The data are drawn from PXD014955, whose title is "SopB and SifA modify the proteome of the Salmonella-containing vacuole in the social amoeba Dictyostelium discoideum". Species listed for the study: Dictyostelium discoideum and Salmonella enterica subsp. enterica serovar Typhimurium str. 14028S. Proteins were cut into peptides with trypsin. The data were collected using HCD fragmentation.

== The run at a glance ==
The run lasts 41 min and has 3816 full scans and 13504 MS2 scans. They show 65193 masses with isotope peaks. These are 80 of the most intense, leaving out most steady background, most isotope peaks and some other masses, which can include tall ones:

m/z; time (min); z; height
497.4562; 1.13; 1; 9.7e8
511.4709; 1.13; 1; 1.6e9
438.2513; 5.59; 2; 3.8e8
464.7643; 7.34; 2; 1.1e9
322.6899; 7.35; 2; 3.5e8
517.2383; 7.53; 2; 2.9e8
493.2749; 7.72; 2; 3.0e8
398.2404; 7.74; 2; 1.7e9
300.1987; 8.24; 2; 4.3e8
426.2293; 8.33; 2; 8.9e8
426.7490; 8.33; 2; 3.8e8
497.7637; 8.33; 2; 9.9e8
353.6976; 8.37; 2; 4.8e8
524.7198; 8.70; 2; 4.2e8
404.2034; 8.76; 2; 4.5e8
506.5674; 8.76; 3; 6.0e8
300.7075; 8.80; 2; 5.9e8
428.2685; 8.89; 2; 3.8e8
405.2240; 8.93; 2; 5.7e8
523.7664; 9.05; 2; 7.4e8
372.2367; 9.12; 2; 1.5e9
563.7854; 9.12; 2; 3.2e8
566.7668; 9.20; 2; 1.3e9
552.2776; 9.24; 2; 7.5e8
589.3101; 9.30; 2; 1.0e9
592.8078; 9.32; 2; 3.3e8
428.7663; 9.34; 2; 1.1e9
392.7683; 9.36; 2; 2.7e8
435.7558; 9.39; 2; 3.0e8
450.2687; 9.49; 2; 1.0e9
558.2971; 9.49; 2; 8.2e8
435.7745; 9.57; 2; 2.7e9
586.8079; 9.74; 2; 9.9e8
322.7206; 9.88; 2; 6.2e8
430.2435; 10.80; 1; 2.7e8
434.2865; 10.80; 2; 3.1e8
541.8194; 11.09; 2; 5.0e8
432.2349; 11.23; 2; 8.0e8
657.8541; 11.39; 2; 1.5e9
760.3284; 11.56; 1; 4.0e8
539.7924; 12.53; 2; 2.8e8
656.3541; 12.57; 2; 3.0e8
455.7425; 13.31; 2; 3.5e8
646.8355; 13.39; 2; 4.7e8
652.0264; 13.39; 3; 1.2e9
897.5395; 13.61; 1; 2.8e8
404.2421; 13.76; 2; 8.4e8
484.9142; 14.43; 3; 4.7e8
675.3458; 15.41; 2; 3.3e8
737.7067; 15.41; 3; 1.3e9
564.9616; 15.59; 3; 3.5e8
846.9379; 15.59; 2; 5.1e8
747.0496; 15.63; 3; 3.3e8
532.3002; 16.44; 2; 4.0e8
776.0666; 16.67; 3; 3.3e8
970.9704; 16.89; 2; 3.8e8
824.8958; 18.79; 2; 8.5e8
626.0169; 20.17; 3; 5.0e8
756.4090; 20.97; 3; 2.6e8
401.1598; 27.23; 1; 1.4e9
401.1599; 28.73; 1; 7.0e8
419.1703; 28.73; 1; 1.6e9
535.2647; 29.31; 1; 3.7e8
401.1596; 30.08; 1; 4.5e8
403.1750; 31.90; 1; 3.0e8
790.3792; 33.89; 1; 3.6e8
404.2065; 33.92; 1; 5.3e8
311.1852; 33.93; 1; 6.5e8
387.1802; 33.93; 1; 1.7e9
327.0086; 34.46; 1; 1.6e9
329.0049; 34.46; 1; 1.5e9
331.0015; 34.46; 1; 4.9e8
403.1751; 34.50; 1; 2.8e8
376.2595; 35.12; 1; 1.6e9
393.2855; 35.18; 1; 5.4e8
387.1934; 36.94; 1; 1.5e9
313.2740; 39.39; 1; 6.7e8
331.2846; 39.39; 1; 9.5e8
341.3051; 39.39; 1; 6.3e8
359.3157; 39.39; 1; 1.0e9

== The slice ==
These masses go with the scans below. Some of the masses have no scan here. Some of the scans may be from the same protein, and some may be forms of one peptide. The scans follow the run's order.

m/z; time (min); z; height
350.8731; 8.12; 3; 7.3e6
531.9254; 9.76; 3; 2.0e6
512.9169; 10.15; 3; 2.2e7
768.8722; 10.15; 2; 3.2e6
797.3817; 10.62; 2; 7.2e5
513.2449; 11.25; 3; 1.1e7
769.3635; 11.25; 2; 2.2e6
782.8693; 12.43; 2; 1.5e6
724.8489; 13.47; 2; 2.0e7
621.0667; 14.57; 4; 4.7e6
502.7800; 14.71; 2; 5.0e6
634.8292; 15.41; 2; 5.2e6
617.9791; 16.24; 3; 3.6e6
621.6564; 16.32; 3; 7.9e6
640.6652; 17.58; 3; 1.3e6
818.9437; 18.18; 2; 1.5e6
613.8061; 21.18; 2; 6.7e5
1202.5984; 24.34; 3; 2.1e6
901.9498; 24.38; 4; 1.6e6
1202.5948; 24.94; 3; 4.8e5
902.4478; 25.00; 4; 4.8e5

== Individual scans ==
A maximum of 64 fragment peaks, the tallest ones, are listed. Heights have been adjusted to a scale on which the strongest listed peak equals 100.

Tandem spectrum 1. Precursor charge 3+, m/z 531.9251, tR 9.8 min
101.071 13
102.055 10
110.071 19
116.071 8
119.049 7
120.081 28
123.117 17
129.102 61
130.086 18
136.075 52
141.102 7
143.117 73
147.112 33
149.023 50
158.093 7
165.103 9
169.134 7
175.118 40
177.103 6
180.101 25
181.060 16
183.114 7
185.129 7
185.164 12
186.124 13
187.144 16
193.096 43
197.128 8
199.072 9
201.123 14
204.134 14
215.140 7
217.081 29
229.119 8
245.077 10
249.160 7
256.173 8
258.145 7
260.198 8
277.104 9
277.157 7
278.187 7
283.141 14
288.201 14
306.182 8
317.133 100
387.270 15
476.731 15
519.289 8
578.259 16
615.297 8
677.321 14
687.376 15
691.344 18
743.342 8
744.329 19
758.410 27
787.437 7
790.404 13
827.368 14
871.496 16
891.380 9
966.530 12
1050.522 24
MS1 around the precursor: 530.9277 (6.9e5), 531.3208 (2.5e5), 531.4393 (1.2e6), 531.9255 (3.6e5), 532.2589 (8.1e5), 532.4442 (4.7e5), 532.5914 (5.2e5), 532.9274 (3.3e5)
Plausible peptides:
#1 DENGKPYVLD[Carbamidomethyl]C[Carbamidomethyl]VK - 75%
#2 something unlisted - 25%
Protein: Aspartate aminotransferase, mitochondrial (aatA, Q55F21), if the peptide is right
Peaks accounted for:
101.071 13 ?
102.055 10 immonium E
110.071 19 ?
116.071 8 ?
119.049 7 ?
120.081 28 ?
123.117 17 ?
129.102 61 y1-18
130.086 18 y1-17
136.075 52 immonium Y
141.102 7 ?
143.117 73 ?
147.112 33 y1
149.023 50 ?
158.093 7 ?
165.103 9 ?
169.134 7 ?
175.118 40 ?
177.103 6 ?
180.101 25 ?
181.060 16 ?
183.114 7 ?
185.129 7 ?
185.164 12 ?
186.124 13 ?
187.144 16 ?
193.096 43 ?
197.128 8 ?
199.072 9 ?
201.123 14 ?
204.134 14 ?
215.140 7 ?
217.081 29 a2
229.119 8 ?
245.077 10 b2
249.160 7 ?
256.173 8 ?
258.145 7 ?
260.198 8 ?
277.104 9 ?
277.157 7 ?
278.187 7 ?
283.141 14 ?
288.201 14 ?
306.182 8 ?
317.133 100 ?
387.270 15 ?
476.731 15 ?
519.289 8 ?
578.259 16 y4
615.297 8 ?
677.321 14 ?
687.376 15 ?
691.344 18 y5
743.342 8 ?
744.329 19 ?
758.410 27 ?
787.437 7 ?
790.404 13 y6
827.368 14 ?
871.496 16 ?
891.380 9 ?
966.530 12 ?
1050.522 24 y8

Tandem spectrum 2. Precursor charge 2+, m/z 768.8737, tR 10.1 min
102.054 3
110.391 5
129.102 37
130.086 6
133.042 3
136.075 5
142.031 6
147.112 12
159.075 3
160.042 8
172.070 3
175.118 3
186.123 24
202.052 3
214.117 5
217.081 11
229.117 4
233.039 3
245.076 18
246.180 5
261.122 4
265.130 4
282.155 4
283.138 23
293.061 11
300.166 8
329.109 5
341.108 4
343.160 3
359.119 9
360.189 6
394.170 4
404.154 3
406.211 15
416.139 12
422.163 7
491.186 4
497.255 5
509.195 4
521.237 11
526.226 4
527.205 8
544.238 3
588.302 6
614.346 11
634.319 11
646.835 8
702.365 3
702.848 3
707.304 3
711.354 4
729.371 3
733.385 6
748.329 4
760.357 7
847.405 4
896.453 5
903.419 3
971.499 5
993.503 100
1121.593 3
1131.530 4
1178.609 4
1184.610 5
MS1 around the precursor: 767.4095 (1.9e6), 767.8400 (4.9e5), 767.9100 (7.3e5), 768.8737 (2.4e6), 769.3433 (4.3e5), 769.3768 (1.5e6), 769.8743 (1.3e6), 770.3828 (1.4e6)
Plausible peptides:
#1 DENGKPYVLDC[Carbamidomethyl]VK - 99%
Protein: Aspartate aminotransferase, mitochondrial (aatA, Q55F21)
Peaks accounted for:
102.054 3 immonium E
110.391 5 ?
129.102 37 y1-18
130.086 6 y1-17
133.042 3 immonium C(cam)
136.075 5 immonium Y
142.031 6 ?
147.112 12 y1
159.075 3 ?
160.042 8 ?
172.070 3 int(NG)
175.118 3 ?
186.123 24 int(GK)
202.052 3 ?
214.117 5 ?
217.081 11 a2
229.117 4 int(LD)
233.039 3 ?
245.076 18 b2
246.180 5 y2
261.122 4 int(PY)
265.130 4 ?
282.155 4 ?
283.138 23 ?
293.061 11 ?
300.166 8 int(NGK)
329.109 5 ?
341.108 4 b3-18
343.160 3 ?
359.119 9 b3
360.189 6 int(PYV)
394.170 4 b7-17^2+
404.154 3 ?
406.211 15 y3
416.139 12 b4
422.163 7 ?
491.186 4 ?
497.255 5 y8^2+
509.195 4 ?
521.237 11 y4
526.226 4 b5-18
527.205 8 b5-17
544.238 3 b5
588.302 6 int(PYVLD)
614.346 11 ?
634.319 11 y5
646.835 8 y11^2+
702.365 3 ?
702.848 3 y12-17^2+
707.304 3 ?
711.354 4 y12^2+
729.371 3 ?
733.385 6 y6
748.329 4 int(PYVLDC[Carbamidomethyl])
760.357 7 precursor-17^2+
847.405 4 ?
896.453 5 y7
903.419 3 b8
971.499 5 ?
993.503 100 y8
1121.593 3 y9
1131.530 4 b10
1178.609 4 y10
1184.610 5 ?

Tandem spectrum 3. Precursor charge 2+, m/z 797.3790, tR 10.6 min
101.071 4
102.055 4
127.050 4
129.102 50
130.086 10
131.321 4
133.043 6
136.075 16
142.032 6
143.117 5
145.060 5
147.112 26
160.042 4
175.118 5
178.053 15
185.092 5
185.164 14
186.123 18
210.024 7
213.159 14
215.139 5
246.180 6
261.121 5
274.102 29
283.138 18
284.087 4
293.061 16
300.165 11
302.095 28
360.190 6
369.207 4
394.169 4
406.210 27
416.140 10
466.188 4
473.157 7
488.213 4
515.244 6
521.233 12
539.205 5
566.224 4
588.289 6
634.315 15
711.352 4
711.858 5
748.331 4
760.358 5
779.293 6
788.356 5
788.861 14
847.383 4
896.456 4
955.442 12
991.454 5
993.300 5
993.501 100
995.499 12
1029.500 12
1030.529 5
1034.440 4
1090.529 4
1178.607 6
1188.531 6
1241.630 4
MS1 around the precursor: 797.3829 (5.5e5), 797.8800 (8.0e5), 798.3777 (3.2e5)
Against scan 2, this peptide measures about 57.01 Da heavier. The peaks in common include scan 2's y2, y3, y4, y5, y7, y8, y10 and y12^2+. Shifted by that mass: scan 2's b3 to 416.140, b4 to 473.157, b10 to 1188.531.
Plausible peptides:
#1 [Carbamidomethyl]-DENGKPYVLDC[Carbamidomethyl]VK - 60%
#2 D[Carbamidomethyl]ENGKPYVLDC[Carbamidomethyl]VK - 25%
#3 something unlisted - 15%
Protein: Aspartate aminotransferase, mitochondrial (aatA, Q55F21)
Peaks accounted for under the best match:
101.071 4 ?
102.055 4 immonium E
127.050 4 ?
129.102 50 y1-18
130.086 10 y1-17
131.321 4 ?
133.043 6 immonium C(cam)
136.075 16 immonium Y
142.032 6 ?
143.117 5 ?
145.060 5 a1
147.112 26 y1
160.042 4 ?
175.118 5 ?
178.053 15 ?
185.092 5 ?
185.164 14 int(VL-28)
186.123 18 int(GK)
210.024 7 ?
213.159 14 int(VL)
215.139 5 ?
246.180 6 y2
261.121 5 int(PY)
274.102 29 a2
283.138 18 ?
284.087 4 b2-18
293.061 16 ?
300.165 11 int(NGK)
302.095 28 b2
360.190 6 int(PYV)
369.207 4 ?
394.169 4 ?
406.210 27 y3
416.140 10 b3
466.188 4 ?
473.157 7 b4
488.213 4 int(VLDC[Carbamidomethyl])
515.244 6 ?
521.233 12 y4
539.205 5 ?
566.224 4 ?
588.289 6 ?
634.315 15 y5
711.352 4 y12^2+
711.858 5 y12^2+ M+1
748.331 4 int(PYVLDC[Carbamidomethyl])
760.358 5 ?
779.293 6 ?
788.356 5 precursor-18^2+
788.861 14 precursor-17^2+
847.383 4 ?
896.456 4 y7
955.442 12 ?
991.454 5 ?
993.300 5 ?
993.501 100 y8
995.499 12 ?
1029.500 12 ?
1030.529 5 ?
1034.440 4 ?
1090.529 4 ?
1178.607 6 y10
1188.531 6 b10
1241.630 4 ?

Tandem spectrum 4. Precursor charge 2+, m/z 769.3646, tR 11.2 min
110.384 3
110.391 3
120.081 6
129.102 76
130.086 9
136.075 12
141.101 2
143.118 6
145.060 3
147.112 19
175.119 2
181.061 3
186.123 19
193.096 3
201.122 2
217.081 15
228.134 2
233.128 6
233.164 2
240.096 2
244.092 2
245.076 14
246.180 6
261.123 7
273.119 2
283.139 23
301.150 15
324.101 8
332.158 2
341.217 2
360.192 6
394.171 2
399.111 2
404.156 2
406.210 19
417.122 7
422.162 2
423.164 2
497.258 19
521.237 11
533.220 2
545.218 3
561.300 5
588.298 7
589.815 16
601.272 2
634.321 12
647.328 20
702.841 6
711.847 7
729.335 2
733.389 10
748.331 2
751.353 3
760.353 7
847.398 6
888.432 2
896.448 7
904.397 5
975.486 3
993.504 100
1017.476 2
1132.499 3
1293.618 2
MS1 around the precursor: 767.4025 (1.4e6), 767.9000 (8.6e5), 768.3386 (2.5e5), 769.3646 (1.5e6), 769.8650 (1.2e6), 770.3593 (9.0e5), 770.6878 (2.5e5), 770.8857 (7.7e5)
Against scan 2, this peptide measures about 0.98 Da heavier. The peaks in common include that scan's y2, y3, y4, y5, y6, y7, y8 and y8^2+. Shifted by that mass, divided by the ion's charge: that scan's b4 to 417.122, b5 to 545.218, b8 to 904.397, b10 to 1132.499, y11^2+ to 647.328.
Plausible peptides:
#1 DEN[Deamidated]GKPYVLDC[Carbamidomethyl]VK - 99%
Protein: Aspartate aminotransferase, mitochondrial (aatA, Q55F21)
Peaks accounted for:
110.384 3 ?
110.391 3 ?
120.081 6 ?
129.102 76 y1-18
130.086 9 y1-17
136.075 12 immonium Y
141.101 2 ?
143.118 6 ?
145.060 3 ?
147.112 19 y1
175.119 2 ?
181.061 3 ?
186.123 19 int(GK)
193.096 3 ?
201.122 2 ?
217.081 15 a2
228.134 2 ?
233.128 6 int(PY-28)
233.164 2 ?
240.096 2 ?
244.092 2 ?
245.076 14 b2
246.180 6 y2
261.123 7 int(PY)
273.119 2 ?
283.139 23 ?
301.150 15 int(N[Deamidated]GK)
324.101 8 ?
332.158 2 ?
341.217 2 ?
360.192 6 int(PYV)
394.171 2 b7-18^2+
399.111 2 b4-18
404.156 2 ?
406.210 19 y3
417.122 7 b4
422.162 2 ?
423.164 2 ?
497.258 19 y8^2+
521.237 11 y4
533.220 2 ?
545.218 3 b5
561.300 5 y9^2+
588.298 7 int(PYVLD)
589.815 16 y10^2+
601.272 2 ?
634.321 12 y5
647.328 20 y11^2+
702.841 6 y12-18^2+
711.847 7 y12^2+
729.335 2 ?
733.389 10 y6
748.331 2 int(PYVLDC[Carbamidomethyl])
751.353 3 ?
760.353 7 precursor-18^2+
847.398 6 ?
888.432 2 ?
896.448 7 y7
904.397 5 b8
975.486 3 y8-18
993.504 100 y8
1017.476 2 b9
1132.499 3 b10
1293.618 2 ?

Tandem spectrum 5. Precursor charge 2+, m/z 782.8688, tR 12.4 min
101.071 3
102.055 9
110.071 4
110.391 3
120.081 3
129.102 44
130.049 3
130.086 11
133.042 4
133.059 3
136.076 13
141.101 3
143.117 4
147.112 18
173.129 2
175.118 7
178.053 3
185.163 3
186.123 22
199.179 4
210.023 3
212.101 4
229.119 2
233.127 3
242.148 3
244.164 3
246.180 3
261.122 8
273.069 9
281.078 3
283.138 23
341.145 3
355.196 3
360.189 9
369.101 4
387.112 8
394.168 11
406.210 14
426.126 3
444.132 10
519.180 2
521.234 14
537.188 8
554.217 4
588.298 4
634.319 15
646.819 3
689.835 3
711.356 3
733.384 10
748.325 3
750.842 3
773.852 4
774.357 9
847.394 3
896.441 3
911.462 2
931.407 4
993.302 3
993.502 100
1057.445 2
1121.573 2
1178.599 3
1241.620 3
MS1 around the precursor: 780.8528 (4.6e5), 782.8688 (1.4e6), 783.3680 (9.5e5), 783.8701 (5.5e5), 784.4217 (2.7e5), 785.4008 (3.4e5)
Compared with scan 2, the neutral mass is about 27.99 Da heavier. Shared peaks include scan 2's y2, y3, y4, y5, y6, y7, y8 and y12^2+. Moved by the same mass: that scan's b2 to 273.069, b3 to 387.112, b4 to 444.132, b8 to 931.407.
Plausible peptides:
#1 [Formyl]-DENGKPYVLDC[Carbamidomethyl]VK - 90%
Protein: Aspartate aminotransferase, mitochondrial (aatA, Q55F21)
Peaks accounted for:
101.071 3 ?
102.055 9 immonium E
110.071 4 ?
110.391 3 ?
120.081 3 ?
129.102 44 y1-18
130.049 3 ?
130.086 11 y1-17
133.042 4 immonium C(cam)
133.059 3 ?
136.076 13 immonium Y
141.101 3 ?
143.117 4 ?
147.112 18 y1
173.129 2 ?
175.118 7 ?
178.053 3 ?
185.163 3 ?
186.123 22 int(GK)
199.179 4 ?
210.023 3 ?
212.101 4 ?
229.119 2 int(LD)
233.127 3 int(PY-28)
242.148 3 ?
244.164 3 ?
246.180 3 y2
261.122 8 int(PY)
273.069 9 b2
281.078 3 ?
283.138 23 ?
341.145 3 ?
355.196 3 ?
360.189 9 int(PYV)
369.101 4 b3-18
387.112 8 b3
394.168 11 ?
406.210 14 y3
426.126 3 b4-18
444.132 10 b4
519.180 2 ?
521.234 14 y4
537.188 8 ?
554.217 4 b5-18
588.298 4 int(PYVLD)
634.319 15 y5
646.819 3 ?
689.835 3 ?
711.356 3 y12^2+
733.384 10 y6
748.325 3 int(PYVLDC[Carbamidomethyl])
750.842 3 ?
773.852 4 precursor-18^2+
774.357 9 precursor-17^2+
847.394 3 ?
896.441 3 y7
911.462 2 ?
931.407 4 b8
993.302 3 ?
993.502 100 y8
1057.445 2 ?
1121.573 2 ?
1178.599 3 ?
1241.620 3 ?

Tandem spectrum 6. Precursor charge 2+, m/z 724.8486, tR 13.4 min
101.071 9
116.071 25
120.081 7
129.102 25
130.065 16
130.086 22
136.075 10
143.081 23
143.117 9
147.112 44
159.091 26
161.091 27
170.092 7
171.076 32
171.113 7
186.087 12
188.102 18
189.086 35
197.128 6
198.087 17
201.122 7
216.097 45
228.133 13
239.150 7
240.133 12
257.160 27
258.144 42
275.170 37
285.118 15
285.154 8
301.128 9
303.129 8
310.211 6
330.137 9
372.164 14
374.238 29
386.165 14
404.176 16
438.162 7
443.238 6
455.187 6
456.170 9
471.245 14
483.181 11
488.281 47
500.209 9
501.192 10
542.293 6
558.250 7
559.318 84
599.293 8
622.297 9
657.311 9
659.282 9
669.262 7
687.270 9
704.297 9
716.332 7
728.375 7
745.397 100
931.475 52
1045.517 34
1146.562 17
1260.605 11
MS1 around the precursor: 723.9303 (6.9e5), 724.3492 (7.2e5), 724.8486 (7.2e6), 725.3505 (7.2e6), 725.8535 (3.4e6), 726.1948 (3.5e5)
Plausible peptides:
#1 STNTNWWANVQK - 99%
Protein: Aspartate aminotransferase, mitochondrial (aatA, Q55F21)
Peaks accounted for:
101.071 9 immonium Q
116.071 25 ?
120.081 7 ?
129.102 25 y1-18
130.065 16 ?
130.086 22 y1-17
136.075 10 ?
143.081 23 ?
143.117 9 ?
147.112 44 y1
159.091 26 immonium W
161.091 27 a2
170.092 7 ?
171.076 32 b2-18
171.113 7 ?
186.087 12 int(AN)
188.102 18 int(TN-28)
189.086 35 b2
197.128 6 ?
198.087 17 int(TN-18)
201.122 7 ?
216.097 45 int(TN)
228.133 13 int(VQ)
239.150 7 ?
240.133 12 ?
257.160 27 y2-18
258.144 42 y2-17
275.170 37 y2
285.118 15 b3-18
285.154 8 int(ANV)
301.128 9 int(NW)
303.129 8 b3
310.211 6 ?
330.137 9 int(NTN)
372.164 14 int(WAN)
374.238 29 y3
386.165 14 b4-18
404.176 16 b4
438.162 7 ?
443.238 6 ?
455.187 6 ?
456.170 9 ?
471.245 14 ?
483.181 11 ?
488.281 47 y4
500.209 9 b5-18
501.192 10 b5-17
542.293 6 y5-17
558.250 7 ?
559.318 84 y5
599.293 8 ?
622.297 9 y10-17^2+
657.311 9 ?
659.282 9 ?
669.262 7 ?
687.270 9 b6-17
704.297 9 b6
716.332 7 precursor-17^2+
728.375 7 y6-17
745.397 100 y6
931.475 52 y7
1045.517 34 y8
1146.562 17 y9
1260.605 11 y10

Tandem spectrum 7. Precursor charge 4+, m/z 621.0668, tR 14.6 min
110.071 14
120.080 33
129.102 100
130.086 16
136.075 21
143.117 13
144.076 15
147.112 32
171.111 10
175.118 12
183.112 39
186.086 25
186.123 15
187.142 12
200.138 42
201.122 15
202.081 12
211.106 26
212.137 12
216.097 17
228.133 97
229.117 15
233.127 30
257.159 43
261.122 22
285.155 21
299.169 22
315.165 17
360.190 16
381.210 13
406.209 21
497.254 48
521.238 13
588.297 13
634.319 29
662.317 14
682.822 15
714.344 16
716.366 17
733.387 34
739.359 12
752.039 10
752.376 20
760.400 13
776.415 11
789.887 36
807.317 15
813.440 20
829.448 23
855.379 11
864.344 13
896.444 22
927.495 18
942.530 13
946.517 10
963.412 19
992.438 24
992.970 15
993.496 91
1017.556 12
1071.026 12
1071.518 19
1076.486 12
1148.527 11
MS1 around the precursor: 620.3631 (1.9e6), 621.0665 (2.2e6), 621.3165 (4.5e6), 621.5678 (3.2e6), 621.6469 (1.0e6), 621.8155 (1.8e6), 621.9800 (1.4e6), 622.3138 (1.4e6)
Relative to scan 4, the neutral mass is about 943.52 Da heavier. The peaks in common include scan 4's y1, y3, y4, y5, y6, y7, y8 and y8^2+.
Plausible peptides:
#1 INLGVGAYRDEN[Deamidated]GKPYVLDC[Carbamidomethyl]VK - 75%
#2 something unlisted - 25%
Protein: Aspartate aminotransferase, mitochondrial (aatA, Q55F21), if the peptide is right
Peaks accounted for:
110.071 14 ?
120.080 33 ?
129.102 100 y1-18
130.086 16 y1-17
136.075 21 immonium Y
143.117 13 int(LG-28)
144.076 15 ?
147.112 32 y1
171.111 10 int(LG)
175.118 12 ?
183.112 39 ?
186.086 25 ?
186.123 15 int(GK)
187.142 12 ?
200.138 42 a2
201.122 15 int(LD-28)
202.081 12 ?
211.106 26 b2-17
212.137 12 ?
216.097 17 ?
228.133 97 b2
229.117 15 int(LD)
233.127 30 ?
257.159 43 ?
261.122 22 y4^2+
285.155 21 int(NLG)
299.169 22 ?
315.165 17 ?
360.190 16 int(PYV)
381.210 13 b4-17
406.209 21 y3
497.254 48 y8^2+
521.238 13 y4
588.297 13 int(PYVLD)
634.319 29 y5
662.317 14 y17^3+
682.822 15 ?
714.344 16 y19^3+
716.366 17 y6-17
733.387 34 y6
739.359 12 ?
752.039 10 y20^3+
752.376 20 y20^3+ M+1
760.400 13 ?
776.415 11 ?
789.887 36 ?
807.317 15 ?
813.440 20 ?
829.448 23 ?
855.379 11 ?
864.344 13 ?
896.444 22 y7
927.495 18 b9-17
942.530 13 ?
946.517 10 ?
963.412 19 ?
992.438 24 ?
992.970 15 y17^2+
993.496 91 y8
1017.556 12 ?
1071.026 12 ?
1071.518 19 ?
1076.486 12 ?
1148.527 11 ?

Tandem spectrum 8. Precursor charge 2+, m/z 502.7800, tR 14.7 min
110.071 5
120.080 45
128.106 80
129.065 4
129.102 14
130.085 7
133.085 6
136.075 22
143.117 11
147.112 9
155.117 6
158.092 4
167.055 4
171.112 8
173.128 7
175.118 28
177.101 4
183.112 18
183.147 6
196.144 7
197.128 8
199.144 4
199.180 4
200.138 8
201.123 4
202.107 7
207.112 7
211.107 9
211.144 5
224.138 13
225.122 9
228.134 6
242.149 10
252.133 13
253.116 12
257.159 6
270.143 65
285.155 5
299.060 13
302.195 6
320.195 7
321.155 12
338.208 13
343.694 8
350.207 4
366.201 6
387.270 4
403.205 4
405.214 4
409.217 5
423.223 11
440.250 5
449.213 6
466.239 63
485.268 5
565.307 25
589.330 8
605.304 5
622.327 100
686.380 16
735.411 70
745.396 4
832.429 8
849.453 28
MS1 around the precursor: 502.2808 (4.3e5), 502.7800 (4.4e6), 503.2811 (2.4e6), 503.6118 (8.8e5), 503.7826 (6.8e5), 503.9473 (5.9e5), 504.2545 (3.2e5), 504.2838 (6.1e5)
Plausible peptides:
#1 [Acetyl]-INLGVGAYR - 80%
#2 something unlisted - 20%
Protein: Aspartate aminotransferase, mitochondrial (aatA, Q55F21), if the peptide is right
Peaks accounted for:
110.071 5 ?
120.080 45 ?
128.106 80 a1
129.065 4 int(GA)
129.102 14 ?
130.085 7 ?
133.085 6 ?
136.075 22 immonium Y
143.117 11 int(LG-28)
147.112 9 ?
155.117 6 ?
158.092 4 y1-17
167.055 4 ?
171.112 8 int(LG)
173.128 7 ?
175.118 28 y1
177.101 4 ?
183.112 18 ?
183.147 6 ?
196.144 7 ?
197.128 8 ?
199.144 4 ?
199.180 4 ?
200.138 8 int(NL-28)
201.123 4 ?
202.107 7 ?
207.112 7 ?
211.107 9 ?
211.144 5 ?
224.138 13 ?
225.122 9 ?
228.134 6 int(NL)
242.149 10 a2
252.133 13 b2-18
253.116 12 b2-17
257.159 6 ?
270.143 65 b2
285.155 5 int(NLG)
299.060 13 ?
302.195 6 ?
320.195 7 ?
321.155 12 y2-17
338.208 13 ?
343.694 8 ?
350.207 4 ?
366.201 6 b3-17
387.270 4 ?
403.205 4 ?
405.214 4 ?
409.217 5 y3
423.223 11 b4-17
440.250 5 b4
449.213 6 y4-17
466.239 63 y4
485.268 5 ?
565.307 25 y5
589.330 8 ?
605.304 5 y6-17
622.327 100 y6
686.380 16 ?
735.411 70 y7
745.396 4 ?
832.429 8 y8-17
849.453 28 y8

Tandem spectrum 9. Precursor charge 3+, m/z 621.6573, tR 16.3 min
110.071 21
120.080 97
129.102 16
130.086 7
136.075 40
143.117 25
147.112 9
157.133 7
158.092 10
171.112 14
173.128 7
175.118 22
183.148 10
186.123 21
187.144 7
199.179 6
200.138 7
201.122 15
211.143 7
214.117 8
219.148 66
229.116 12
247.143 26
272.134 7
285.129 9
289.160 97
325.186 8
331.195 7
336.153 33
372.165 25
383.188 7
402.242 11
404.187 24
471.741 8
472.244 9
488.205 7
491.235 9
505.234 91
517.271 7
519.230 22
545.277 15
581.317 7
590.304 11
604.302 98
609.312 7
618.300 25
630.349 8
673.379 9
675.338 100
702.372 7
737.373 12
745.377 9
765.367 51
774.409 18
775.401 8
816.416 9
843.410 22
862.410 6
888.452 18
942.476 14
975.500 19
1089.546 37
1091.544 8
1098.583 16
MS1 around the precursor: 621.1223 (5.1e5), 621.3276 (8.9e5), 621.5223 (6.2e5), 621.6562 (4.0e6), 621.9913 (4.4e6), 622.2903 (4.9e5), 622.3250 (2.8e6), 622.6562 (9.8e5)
Plausible peptides:
#1 FVYAHFPINVAVTDGGR - 99%
Protein: Large ribosomal subunit protein uL6 (rpl9, Q54XI5)
Peaks accounted for:
110.071 21 immonium H
120.080 97 immonium F
129.102 16 ?
130.086 7 ?
136.075 40 immonium Y
143.117 25 int(VA-28)
147.112 9 ?
157.133 7 ?
158.092 10 y1-17
171.112 14 int(VA)
173.128 7 int(VT-28)
175.118 22 y1
183.148 10 int(PI-28)
186.123 21 int(NV-28)
187.144 7 ?
199.179 6 ?
200.138 7 ?
201.122 15 int(VT)
211.143 7 int(PI)
214.117 8 int(NV)
219.148 66 a2
229.116 12 ?
247.143 26 b2
272.134 7 y3-17
285.129 9 ?
289.160 97 y3
325.186 8 int(PIN)
331.195 7 ?
336.153 33 ?
372.165 25 int(YAH)
383.188 7 b6^2+
402.242 11 ?
404.187 24 y4
471.741 8 ?
472.244 9 ?
488.205 7 y5-17
491.235 9 ?
505.234 91 y5
517.271 7 ?
519.230 22 int(YAHF)
545.277 15 b9^2+
581.317 7 ?
590.304 11 a5
604.302 98 y6
609.312 7 ?
618.300 25 b5
630.349 8 ?
673.379 9 ?
675.338 100 y7
702.372 7 ?
737.373 12 a6
745.377 9 ?
765.367 51 b6
774.409 18 y8
775.401 8 ?
816.416 9 b15^2+
843.410 22 ?
862.410 6 ?
888.452 18 y9
942.476 14 ?
975.500 19 b8
1089.546 37 b9
1091.544 8 ?
1098.583 16 y11

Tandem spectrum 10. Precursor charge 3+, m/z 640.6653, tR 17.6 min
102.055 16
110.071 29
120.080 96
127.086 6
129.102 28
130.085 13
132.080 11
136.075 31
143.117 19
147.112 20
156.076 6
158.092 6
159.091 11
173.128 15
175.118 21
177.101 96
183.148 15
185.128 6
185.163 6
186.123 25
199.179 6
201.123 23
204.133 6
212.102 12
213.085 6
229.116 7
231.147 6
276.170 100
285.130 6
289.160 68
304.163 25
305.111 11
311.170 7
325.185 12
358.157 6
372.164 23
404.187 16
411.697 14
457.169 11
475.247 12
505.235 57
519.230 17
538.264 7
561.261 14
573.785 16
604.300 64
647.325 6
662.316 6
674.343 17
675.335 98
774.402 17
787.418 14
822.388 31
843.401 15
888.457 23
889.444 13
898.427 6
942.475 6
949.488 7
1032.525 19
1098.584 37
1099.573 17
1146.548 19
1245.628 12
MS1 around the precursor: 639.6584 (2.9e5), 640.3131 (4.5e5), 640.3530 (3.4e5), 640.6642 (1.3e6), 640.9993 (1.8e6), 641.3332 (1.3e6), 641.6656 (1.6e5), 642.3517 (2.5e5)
Compared with scan 9, the neutral mass is about 57.02 Da heavier. Recurring here: scan 9's y3, y4, y5, y6, y7, y8, y9 and y11. Moved by the same mass, divided by the ion's charge: scan 9's b2 to 304.163, b6 to 822.388, b6^2+ to 411.697, b8 to 1032.525, b9 to 1146.548.
Plausible peptides:
#1 [Carbamidomethyl]-FVYAHFPINVAVTDGGR - 65%
#2 something unlisted - 35%
Protein: Large ribosomal subunit protein uL6 (rpl9, Q54XI5), if the peptide is right
Peaks accounted for:
102.055 16 ?
110.071 29 immonium H
120.080 96 immonium F
127.086 6 ?
129.102 28 ?
130.085 13 ?
132.080 11 ?
136.075 31 immonium Y
143.117 19 ?
147.112 20 ?
156.076 6 ?
158.092 6 y1-17
159.091 11 ?
173.128 15 int(VT-28)
175.118 21 y1
177.101 96 a1
183.148 15 ?
185.128 6 ?
185.163 6 ?
186.123 25 ?
199.179 6 ?
201.123 23 int(VT)
204.133 6 ?
212.102 12 ?
213.085 6 ?
229.116 7 ?
231.147 6 ?
276.170 100 a2
285.130 6 ?
289.160 68 y3
304.163 25 b2
305.111 11 ?
311.170 7 ?
325.185 12 int(PIN)
358.157 6 ?
372.164 23 int(YAH)
404.187 16 y4
411.697 14 b6^2+
457.169 11 ?
475.247 12 ?
505.235 57 y5
519.230 17 int(YAHF)
538.264 7 b4
561.261 14 ?
573.785 16 b9^2+
604.300 64 y6
647.325 6 ?
662.316 6 ?
674.343 17 ?
675.335 98 y7
774.402 17 y8
787.418 14 ?
822.388 31 b6
843.401 15 ?
888.457 23 y9
889.444 13 ?
898.427 6 ?
942.475 6 ?
949.488 7 ?
1032.525 19 b8
1098.584 37 y11
1099.573 17 ?
1146.548 19 b9
1245.628 12 b10

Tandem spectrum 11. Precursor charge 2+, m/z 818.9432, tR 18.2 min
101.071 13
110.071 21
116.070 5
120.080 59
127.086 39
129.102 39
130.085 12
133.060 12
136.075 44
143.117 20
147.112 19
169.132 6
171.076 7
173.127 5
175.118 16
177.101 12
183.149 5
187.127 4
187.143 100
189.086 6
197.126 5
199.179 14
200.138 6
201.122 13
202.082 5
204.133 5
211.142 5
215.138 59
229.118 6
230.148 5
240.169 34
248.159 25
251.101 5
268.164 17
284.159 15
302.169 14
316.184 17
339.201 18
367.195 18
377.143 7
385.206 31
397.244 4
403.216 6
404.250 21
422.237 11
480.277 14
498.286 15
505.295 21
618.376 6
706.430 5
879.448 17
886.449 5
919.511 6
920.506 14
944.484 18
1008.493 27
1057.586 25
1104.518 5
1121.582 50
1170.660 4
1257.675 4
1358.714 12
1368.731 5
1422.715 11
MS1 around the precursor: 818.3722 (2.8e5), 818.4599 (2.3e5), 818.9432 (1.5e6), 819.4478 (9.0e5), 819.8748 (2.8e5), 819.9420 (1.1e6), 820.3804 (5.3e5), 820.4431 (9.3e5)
Plausible peptides:
#1 TITSIIENM[Oxidation]ITGVTK - 99%
Protein: Large ribosomal subunit protein uL6 (rpl9, Q54XI5)
Peaks accounted for:
101.071 13 ?
110.071 21 ?
116.070 5 ?
120.080 59 ?
127.086 39 ?
129.102 39 y1-18
130.085 12 y1-17
133.060 12 ?
136.075 44 ?
143.117 20 ?
147.112 19 y1
169.132 6 ?
171.076 7 int(TS-18)
173.127 5 int(SI-28)
175.118 16 ?
177.101 12 ?
183.149 5 ?
187.127 4 ?
187.143 100 a2
189.086 6 int(TS)
197.126 5 b2-18
199.179 14 ?
200.138 6 ?
201.122 13 int(SI)
202.082 5 ?
204.133 5 ?
211.142 5 ?
215.138 59 b2
229.118 6 ?
230.148 5 y2-18
240.169 34 ?
248.159 25 y2
251.101 5 ?
268.164 17 ?
284.159 15 int(ITS-18)
302.169 14 int(ITS)
316.184 17 b3
339.201 18 ?
367.195 18 ?
377.143 7 ?
385.206 31 b4-18
397.244 4 ?
403.216 6 b4
404.250 21 y4
422.237 11 ?
480.277 14 ?
498.286 15 b5-18
505.295 21 y5
618.376 6 y6
706.430 5 ?
879.448 17 y8
886.449 5 ?
919.511 6 ?
920.506 14 ?
944.484 18 ?
1008.493 27 y9
1057.586 25 y10-64
1104.518 5 ?
1121.582 50 y10
1170.660 4 y11-64
1257.675 4 ?
1358.714 12 ?
1368.731 5 ?
1422.715 11 ?

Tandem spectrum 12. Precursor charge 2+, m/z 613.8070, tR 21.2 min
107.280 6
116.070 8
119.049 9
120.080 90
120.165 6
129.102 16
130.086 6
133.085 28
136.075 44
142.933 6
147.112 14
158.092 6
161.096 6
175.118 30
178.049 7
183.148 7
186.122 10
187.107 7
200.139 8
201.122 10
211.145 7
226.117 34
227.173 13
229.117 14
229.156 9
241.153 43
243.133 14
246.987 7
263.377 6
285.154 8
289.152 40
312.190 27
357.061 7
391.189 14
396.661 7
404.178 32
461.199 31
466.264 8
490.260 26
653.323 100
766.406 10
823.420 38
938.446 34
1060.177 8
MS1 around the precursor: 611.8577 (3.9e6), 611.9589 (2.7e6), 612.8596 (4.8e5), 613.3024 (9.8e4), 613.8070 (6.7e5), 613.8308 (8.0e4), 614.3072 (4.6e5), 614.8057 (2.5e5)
Plausible peptides:
#1 [Formyl]-FLDGIYVSER - 85%
#2 something unlisted - 15%
Protein: Large ribosomal subunit protein uL6 (rpl9, Q54XI5)
Peaks accounted for:
107.280 6 ?
116.070 8 ?
119.049 9 ?
120.080 90 immonium F
120.165 6 ?
129.102 16 ?
130.086 6 ?
133.085 28 ?
136.075 44 immonium Y
142.933 6 ?
147.112 14 ?
158.092 6 y1-17
161.096 6 ?
175.118 30 y1
178.049 7 ?
183.148 7 ?
186.122 10 ?
187.107 7 int(VS)
200.139 8 ?
201.122 10 int(LD-28)
211.145 7 ?
226.117 34 ?
227.173 13 ?
229.117 14 int(LD)
229.156 9 ?
241.153 43 ?
243.133 14 ?
246.987 7 ?
263.377 6 ?
285.154 8 ?
289.152 40 b2
312.190 27 ?
357.061 7 ?
391.189 14 y3
396.661 7 ?
404.178 32 b3
461.199 31 b4
466.264 8 ?
490.260 26 y4
653.323 100 y5
766.406 10 y6
823.420 38 y7
938.446 34 y8
1060.177 8 ?

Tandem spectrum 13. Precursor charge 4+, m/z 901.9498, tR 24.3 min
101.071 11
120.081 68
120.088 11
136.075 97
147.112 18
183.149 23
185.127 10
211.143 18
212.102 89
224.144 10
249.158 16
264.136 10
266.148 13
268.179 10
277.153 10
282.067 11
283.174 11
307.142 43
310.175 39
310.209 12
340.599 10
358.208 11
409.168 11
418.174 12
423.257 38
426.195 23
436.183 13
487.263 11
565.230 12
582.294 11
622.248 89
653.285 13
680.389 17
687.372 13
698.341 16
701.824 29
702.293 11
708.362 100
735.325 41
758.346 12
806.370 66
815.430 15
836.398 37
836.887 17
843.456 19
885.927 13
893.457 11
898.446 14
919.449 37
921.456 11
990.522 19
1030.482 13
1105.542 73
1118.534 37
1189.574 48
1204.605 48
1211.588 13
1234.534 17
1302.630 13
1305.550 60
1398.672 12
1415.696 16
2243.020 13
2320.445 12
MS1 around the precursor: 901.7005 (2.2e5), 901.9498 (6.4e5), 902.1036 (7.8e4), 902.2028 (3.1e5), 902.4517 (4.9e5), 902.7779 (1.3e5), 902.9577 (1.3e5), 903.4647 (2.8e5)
Plausible peptides:
#1 IYEANVDHEYAPIVGVAAFNQLAAQLALGEEC[Carbamidomethyl]K via the M+1 peak - 95%
Protein: Aspartate aminotransferase, mitochondrial (aatA, Q55F21)
Peaks accounted for:
101.071 11 immonium Q
120.081 68 immonium F
120.088 11 ?
136.075 97 immonium Y
147.112 18 y1
183.149 23 int(PI-28)
185.127 10 int(LA)
211.143 18 int(PI)
212.102 89 ?
224.144 10 ?
249.158 16 a2
264.136 10 ?
266.148 13 ?
268.179 10 ?
277.153 10 b2
282.067 11 ?
283.174 11 ?
307.142 43 y2
310.175 39 ?
310.209 12 int(PIV)
340.599 10 ?
358.208 11 ?
409.168 11 ?
418.174 12 y3-18
423.257 38 ?
426.195 23 ?
436.183 13 y3
487.263 11 ?
565.230 12 y4
582.294 11 ?
622.248 89 y5
653.285 13 b11^2+
680.389 17 ?
687.372 13 ?
698.341 16 ?
701.824 29 b12^2+
702.293 11 ?
708.362 100 ?
735.325 41 y6
758.346 12 b13^2+
806.370 66 y7
815.430 15 ?
836.398 37 b15^2+
836.887 17 ?
843.456 19 ?
885.927 13 b16^2+
893.457 11 ?
898.446 14 ?
919.449 37 y8
921.456 11 b17^2+
990.522 19 ?
1030.482 13 y9-17
1105.542 73 ?
1118.534 37 y10
1189.574 48 y11
1204.605 48 ?
1211.588 13 ?
1234.534 17 b10
1302.630 13 ?
1305.550 60 b11
1398.672 12 ?
1415.696 16 ?
2243.020 13 ?
2320.445 12 ?

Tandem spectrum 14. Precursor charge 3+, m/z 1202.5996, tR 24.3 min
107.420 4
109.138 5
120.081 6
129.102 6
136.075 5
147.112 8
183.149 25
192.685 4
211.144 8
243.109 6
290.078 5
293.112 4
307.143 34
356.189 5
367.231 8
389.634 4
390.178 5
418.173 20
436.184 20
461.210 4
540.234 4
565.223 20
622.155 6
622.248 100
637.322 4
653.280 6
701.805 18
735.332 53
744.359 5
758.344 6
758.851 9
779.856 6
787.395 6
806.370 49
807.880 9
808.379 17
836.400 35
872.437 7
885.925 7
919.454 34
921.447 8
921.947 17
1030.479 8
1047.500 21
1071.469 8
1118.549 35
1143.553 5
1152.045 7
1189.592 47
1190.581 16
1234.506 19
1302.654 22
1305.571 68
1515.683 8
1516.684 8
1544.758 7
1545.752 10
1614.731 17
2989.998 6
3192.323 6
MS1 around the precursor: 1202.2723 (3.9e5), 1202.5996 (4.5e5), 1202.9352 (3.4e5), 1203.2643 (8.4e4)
Plausible peptides:
#1 IYEANVDHEYAPIVGVAAFNQLAAQLALGEEC[Carbamidomethyl]K via the M+2 peak - 90%
#2 IYEANVDHEYAPIVGVAAFN[Deamidated]QLAAQLALGEEC[Carbamidomethyl]K via the M+1 peak - 5%
Protein: Aspartate aminotransferase, mitochondrial (aatA, Q55F21)
Peaks accounted for under the best match:
107.420 4 ?
109.138 5 ?
120.081 6 immonium F
129.102 6 y1-18
136.075 5 immonium Y
147.112 8 y1
183.149 25 int(PI-28)
192.685 4 ?
211.144 8 int(PI)
243.109 6 int(NQ)
290.078 5 int(EC[Carbamidomethyl])
293.112 4 int(YE)
307.143 34 y2
356.189 5 int(NQL)
367.231 8 int(PIVG)
389.634 4 ?
390.178 5 int(FNQ)
418.173 20 y3-18
436.184 20 y3
461.210 4 int(AFNQ)
540.234 4 ?
565.223 20 y4
622.155 6 ?
622.248 100 y5
637.322 4 ?
653.280 6 b11^2+
701.805 18 b12^2+
735.332 53 y6
744.359 5 ?
758.344 6 b13^2+
758.851 9 b13^2+ M+1
779.856 6 ?
787.395 6 ?
806.370 49 y7
807.880 9 b14^2+
808.379 17 b14^2+ M+1
836.400 35 b15^2+
872.437 7 ?
885.925 7 b16^2+
919.454 34 y8
921.447 8 b17^2+
921.947 17 b17^2+ M+1
1030.479 8 y9-17
1047.500 21 y9
1071.469 8 b9
1118.549 35 y10
1143.553 5 ?
1152.045 7 ?
1189.592 47 y11
1190.581 16 ?
1234.506 19 ?
1302.654 22 y12
1305.571 68 b11
1515.683 8 b13
1516.684 8 b13 M+1
1544.758 7 y14
1545.752 10 y14 M+1
1614.731 17 ?
2989.998 6 ?
3192.323 6 ?

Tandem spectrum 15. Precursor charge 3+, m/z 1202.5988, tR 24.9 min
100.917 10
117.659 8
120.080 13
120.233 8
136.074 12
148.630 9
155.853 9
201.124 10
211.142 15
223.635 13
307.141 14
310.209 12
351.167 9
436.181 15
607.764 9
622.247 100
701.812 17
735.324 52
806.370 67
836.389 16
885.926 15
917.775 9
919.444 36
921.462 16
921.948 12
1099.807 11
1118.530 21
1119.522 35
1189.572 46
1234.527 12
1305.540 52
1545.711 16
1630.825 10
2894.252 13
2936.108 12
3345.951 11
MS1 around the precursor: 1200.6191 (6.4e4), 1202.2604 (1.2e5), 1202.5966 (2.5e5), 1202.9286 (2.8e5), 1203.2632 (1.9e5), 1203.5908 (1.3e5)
Plausible peptides:
#1 IYEANVDHEYAPIVGVAAFNQLAAQLALGEEC[Carbamidomethyl]K via the M+2 peak - 85%
#2 something unlisted - 15%
Protein: Aspartate aminotransferase, mitochondrial (aatA, Q55F21)
Peaks accounted for:
100.917 10 ?
117.659 8 ?
120.080 13 immonium F
120.233 8 ?
136.074 12 immonium Y
148.630 9 ?
155.853 9 ?
201.124 10 ?
211.142 15 int(PI)
223.635 13 ?
307.141 14 y2
310.209 12 int(PIV)
351.167 9 ?
436.181 15 y3
607.764 9 ?
622.247 100 y5
701.812 17 b12^2+
735.324 52 y6
806.370 67 y7
836.389 16 b15^2+
885.926 15 b16^2+
917.775 9 ?
919.444 36 y8
921.462 16 b17^2+
921.948 12 ?
1099.807 11 ?
1118.530 21 y10
1119.522 35 ?
1189.572 46 y11
1234.527 12 b10
1305.540 52 b11
1545.711 16 ?
1630.825 10 ?
2894.252 13 ?
2936.108 12 ?
3345.951 11 ?

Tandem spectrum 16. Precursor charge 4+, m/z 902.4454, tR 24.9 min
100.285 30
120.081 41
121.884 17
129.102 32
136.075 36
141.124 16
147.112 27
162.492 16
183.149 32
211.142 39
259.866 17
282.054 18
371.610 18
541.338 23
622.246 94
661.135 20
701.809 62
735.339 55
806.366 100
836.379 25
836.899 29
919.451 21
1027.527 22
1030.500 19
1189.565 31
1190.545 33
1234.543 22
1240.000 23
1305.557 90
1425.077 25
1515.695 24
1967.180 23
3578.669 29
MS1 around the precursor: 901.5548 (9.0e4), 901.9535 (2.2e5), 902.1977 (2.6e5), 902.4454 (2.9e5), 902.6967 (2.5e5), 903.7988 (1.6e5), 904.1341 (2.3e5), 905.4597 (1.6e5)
Plausible peptides:
#1 IYEANVDHEYAPIVGVAAFN[Deamidated]QLAAQLALGEEC[Carbamidomethyl]K via the M+2 peak - 60%
#2 IYEANVDHEYAPIVGVAAFNQ[Deamidated]LAAQLALGEEC[Carbamidomethyl]K via the M+2 peak - 15%
#3 IYEANVDHEYAPIVGVAAFNQLAAQ[Deamidated]LALGEEC[Carbamidomethyl]K via the M+2 peak - 10%
#4 something unlisted - 15%
Protein: Aspartate aminotransferase, mitochondrial (aatA, Q55F21)
Peaks accounted for under the best match:
100.285 30 ?
120.081 41 immonium F
121.884 17 ?
129.102 32 y1-18
136.075 36 immonium Y
141.124 16 ?
147.112 27 y1
162.492 16 ?
183.149 32 int(PI-28)
211.142 39 int(PI)
259.866 17 ?
282.054 18 ?
371.610 18 ?
541.338 23 ?
622.246 94 y5
661.135 20 ?
701.809 62 b12^2+
735.339 55 y6
806.366 100 y7
836.379 25 ?
836.899 29 ?
919.451 21 y8
1027.527 22 ?
1030.500 19 b19^2+
1189.565 31 y11
1190.545 33 ?
1234.543 22 b10
1240.000 23 ?
1305.557 90 b11
1425.077 25 ?
1515.695 24 b13
1967.180 23 ?
3578.669 29 ?

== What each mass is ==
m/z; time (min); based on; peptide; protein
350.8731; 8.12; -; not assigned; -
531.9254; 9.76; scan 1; DENGKPYVLD[Carbamidomethyl]C[Carbamidomethyl]VK (uncertain); aatA, if the peptide is right
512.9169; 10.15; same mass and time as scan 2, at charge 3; DENGKPYVLDC[Carbamidomethyl]VK; aatA
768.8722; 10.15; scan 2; DENGKPYVLDC[Carbamidomethyl]VK; aatA
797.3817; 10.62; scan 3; [Carbamidomethyl]-DENGKPYVLDC[Carbamidomethyl]VK (site uncertain); aatA
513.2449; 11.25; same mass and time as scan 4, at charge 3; DEN[Deamidated]GKPYVLDC[Carbamidomethyl]VK; aatA
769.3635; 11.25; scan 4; DEN[Deamidated]GKPYVLDC[Carbamidomethyl]VK; aatA
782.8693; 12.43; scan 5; [Formyl]-DENGKPYVLDC[Carbamidomethyl]VK; aatA
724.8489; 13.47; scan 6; STNTNWWANVQK; aatA
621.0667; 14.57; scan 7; INLGVGAYRDEN[Deamidated]GKPYVLDC[Carbamidomethyl]VK (uncertain); aatA, if the peptide is right
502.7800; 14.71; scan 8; [Acetyl]-INLGVGAYR (uncertain); aatA, if the peptide is right
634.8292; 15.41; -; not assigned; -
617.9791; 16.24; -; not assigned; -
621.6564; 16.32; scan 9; FVYAHFPINVAVTDGGR; rpl9
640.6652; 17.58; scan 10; [Carbamidomethyl]-FVYAHFPINVAVTDGGR (uncertain); rpl9, if the peptide is right
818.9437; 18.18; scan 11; TITSIIENM[Oxidation]ITGVTK; rpl9
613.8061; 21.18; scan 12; [Formyl]-FLDGIYVSER; rpl9
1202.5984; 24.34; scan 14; IYEANVDHEYAPIVGVAAFNQLAAQLALGEEC[Carbamidomethyl]K via the M+2 peak; aatA
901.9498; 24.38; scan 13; IYEANVDHEYAPIVGVAAFNQLAAQLALGEEC[Carbamidomethyl]K via the M+1 peak; aatA
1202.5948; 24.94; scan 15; IYEANVDHEYAPIVGVAAFNQLAAQLALGEEC[Carbamidomethyl]K via the M+2 peak; aatA
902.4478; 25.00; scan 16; IYEANVDHEYAPIVGVAAFN[Deamidated]QLAAQLALGEEC[Carbamidomethyl]K via the M+2 peak (uncertain); aatA

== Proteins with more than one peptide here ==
- Scans 2, 3, 4, 5, 6, 13, 14, 15 and 16: 3 peptides of Aspartate aminotransferase, mitochondrial (aatA, Q55F21). These scans cover residues 22-33, 64-76 and 82-114 of its 426 residues. Scans 1, 7 and 8 may belong here too.
- Scans 9, 11 and 12: 3 peptides of Large ribosomal subunit protein uL6 (rpl9, Q54XI5). These scans cover residues 70-84, 92-108 and 173-182 of its 188 residues. Scan 10 may belong here too.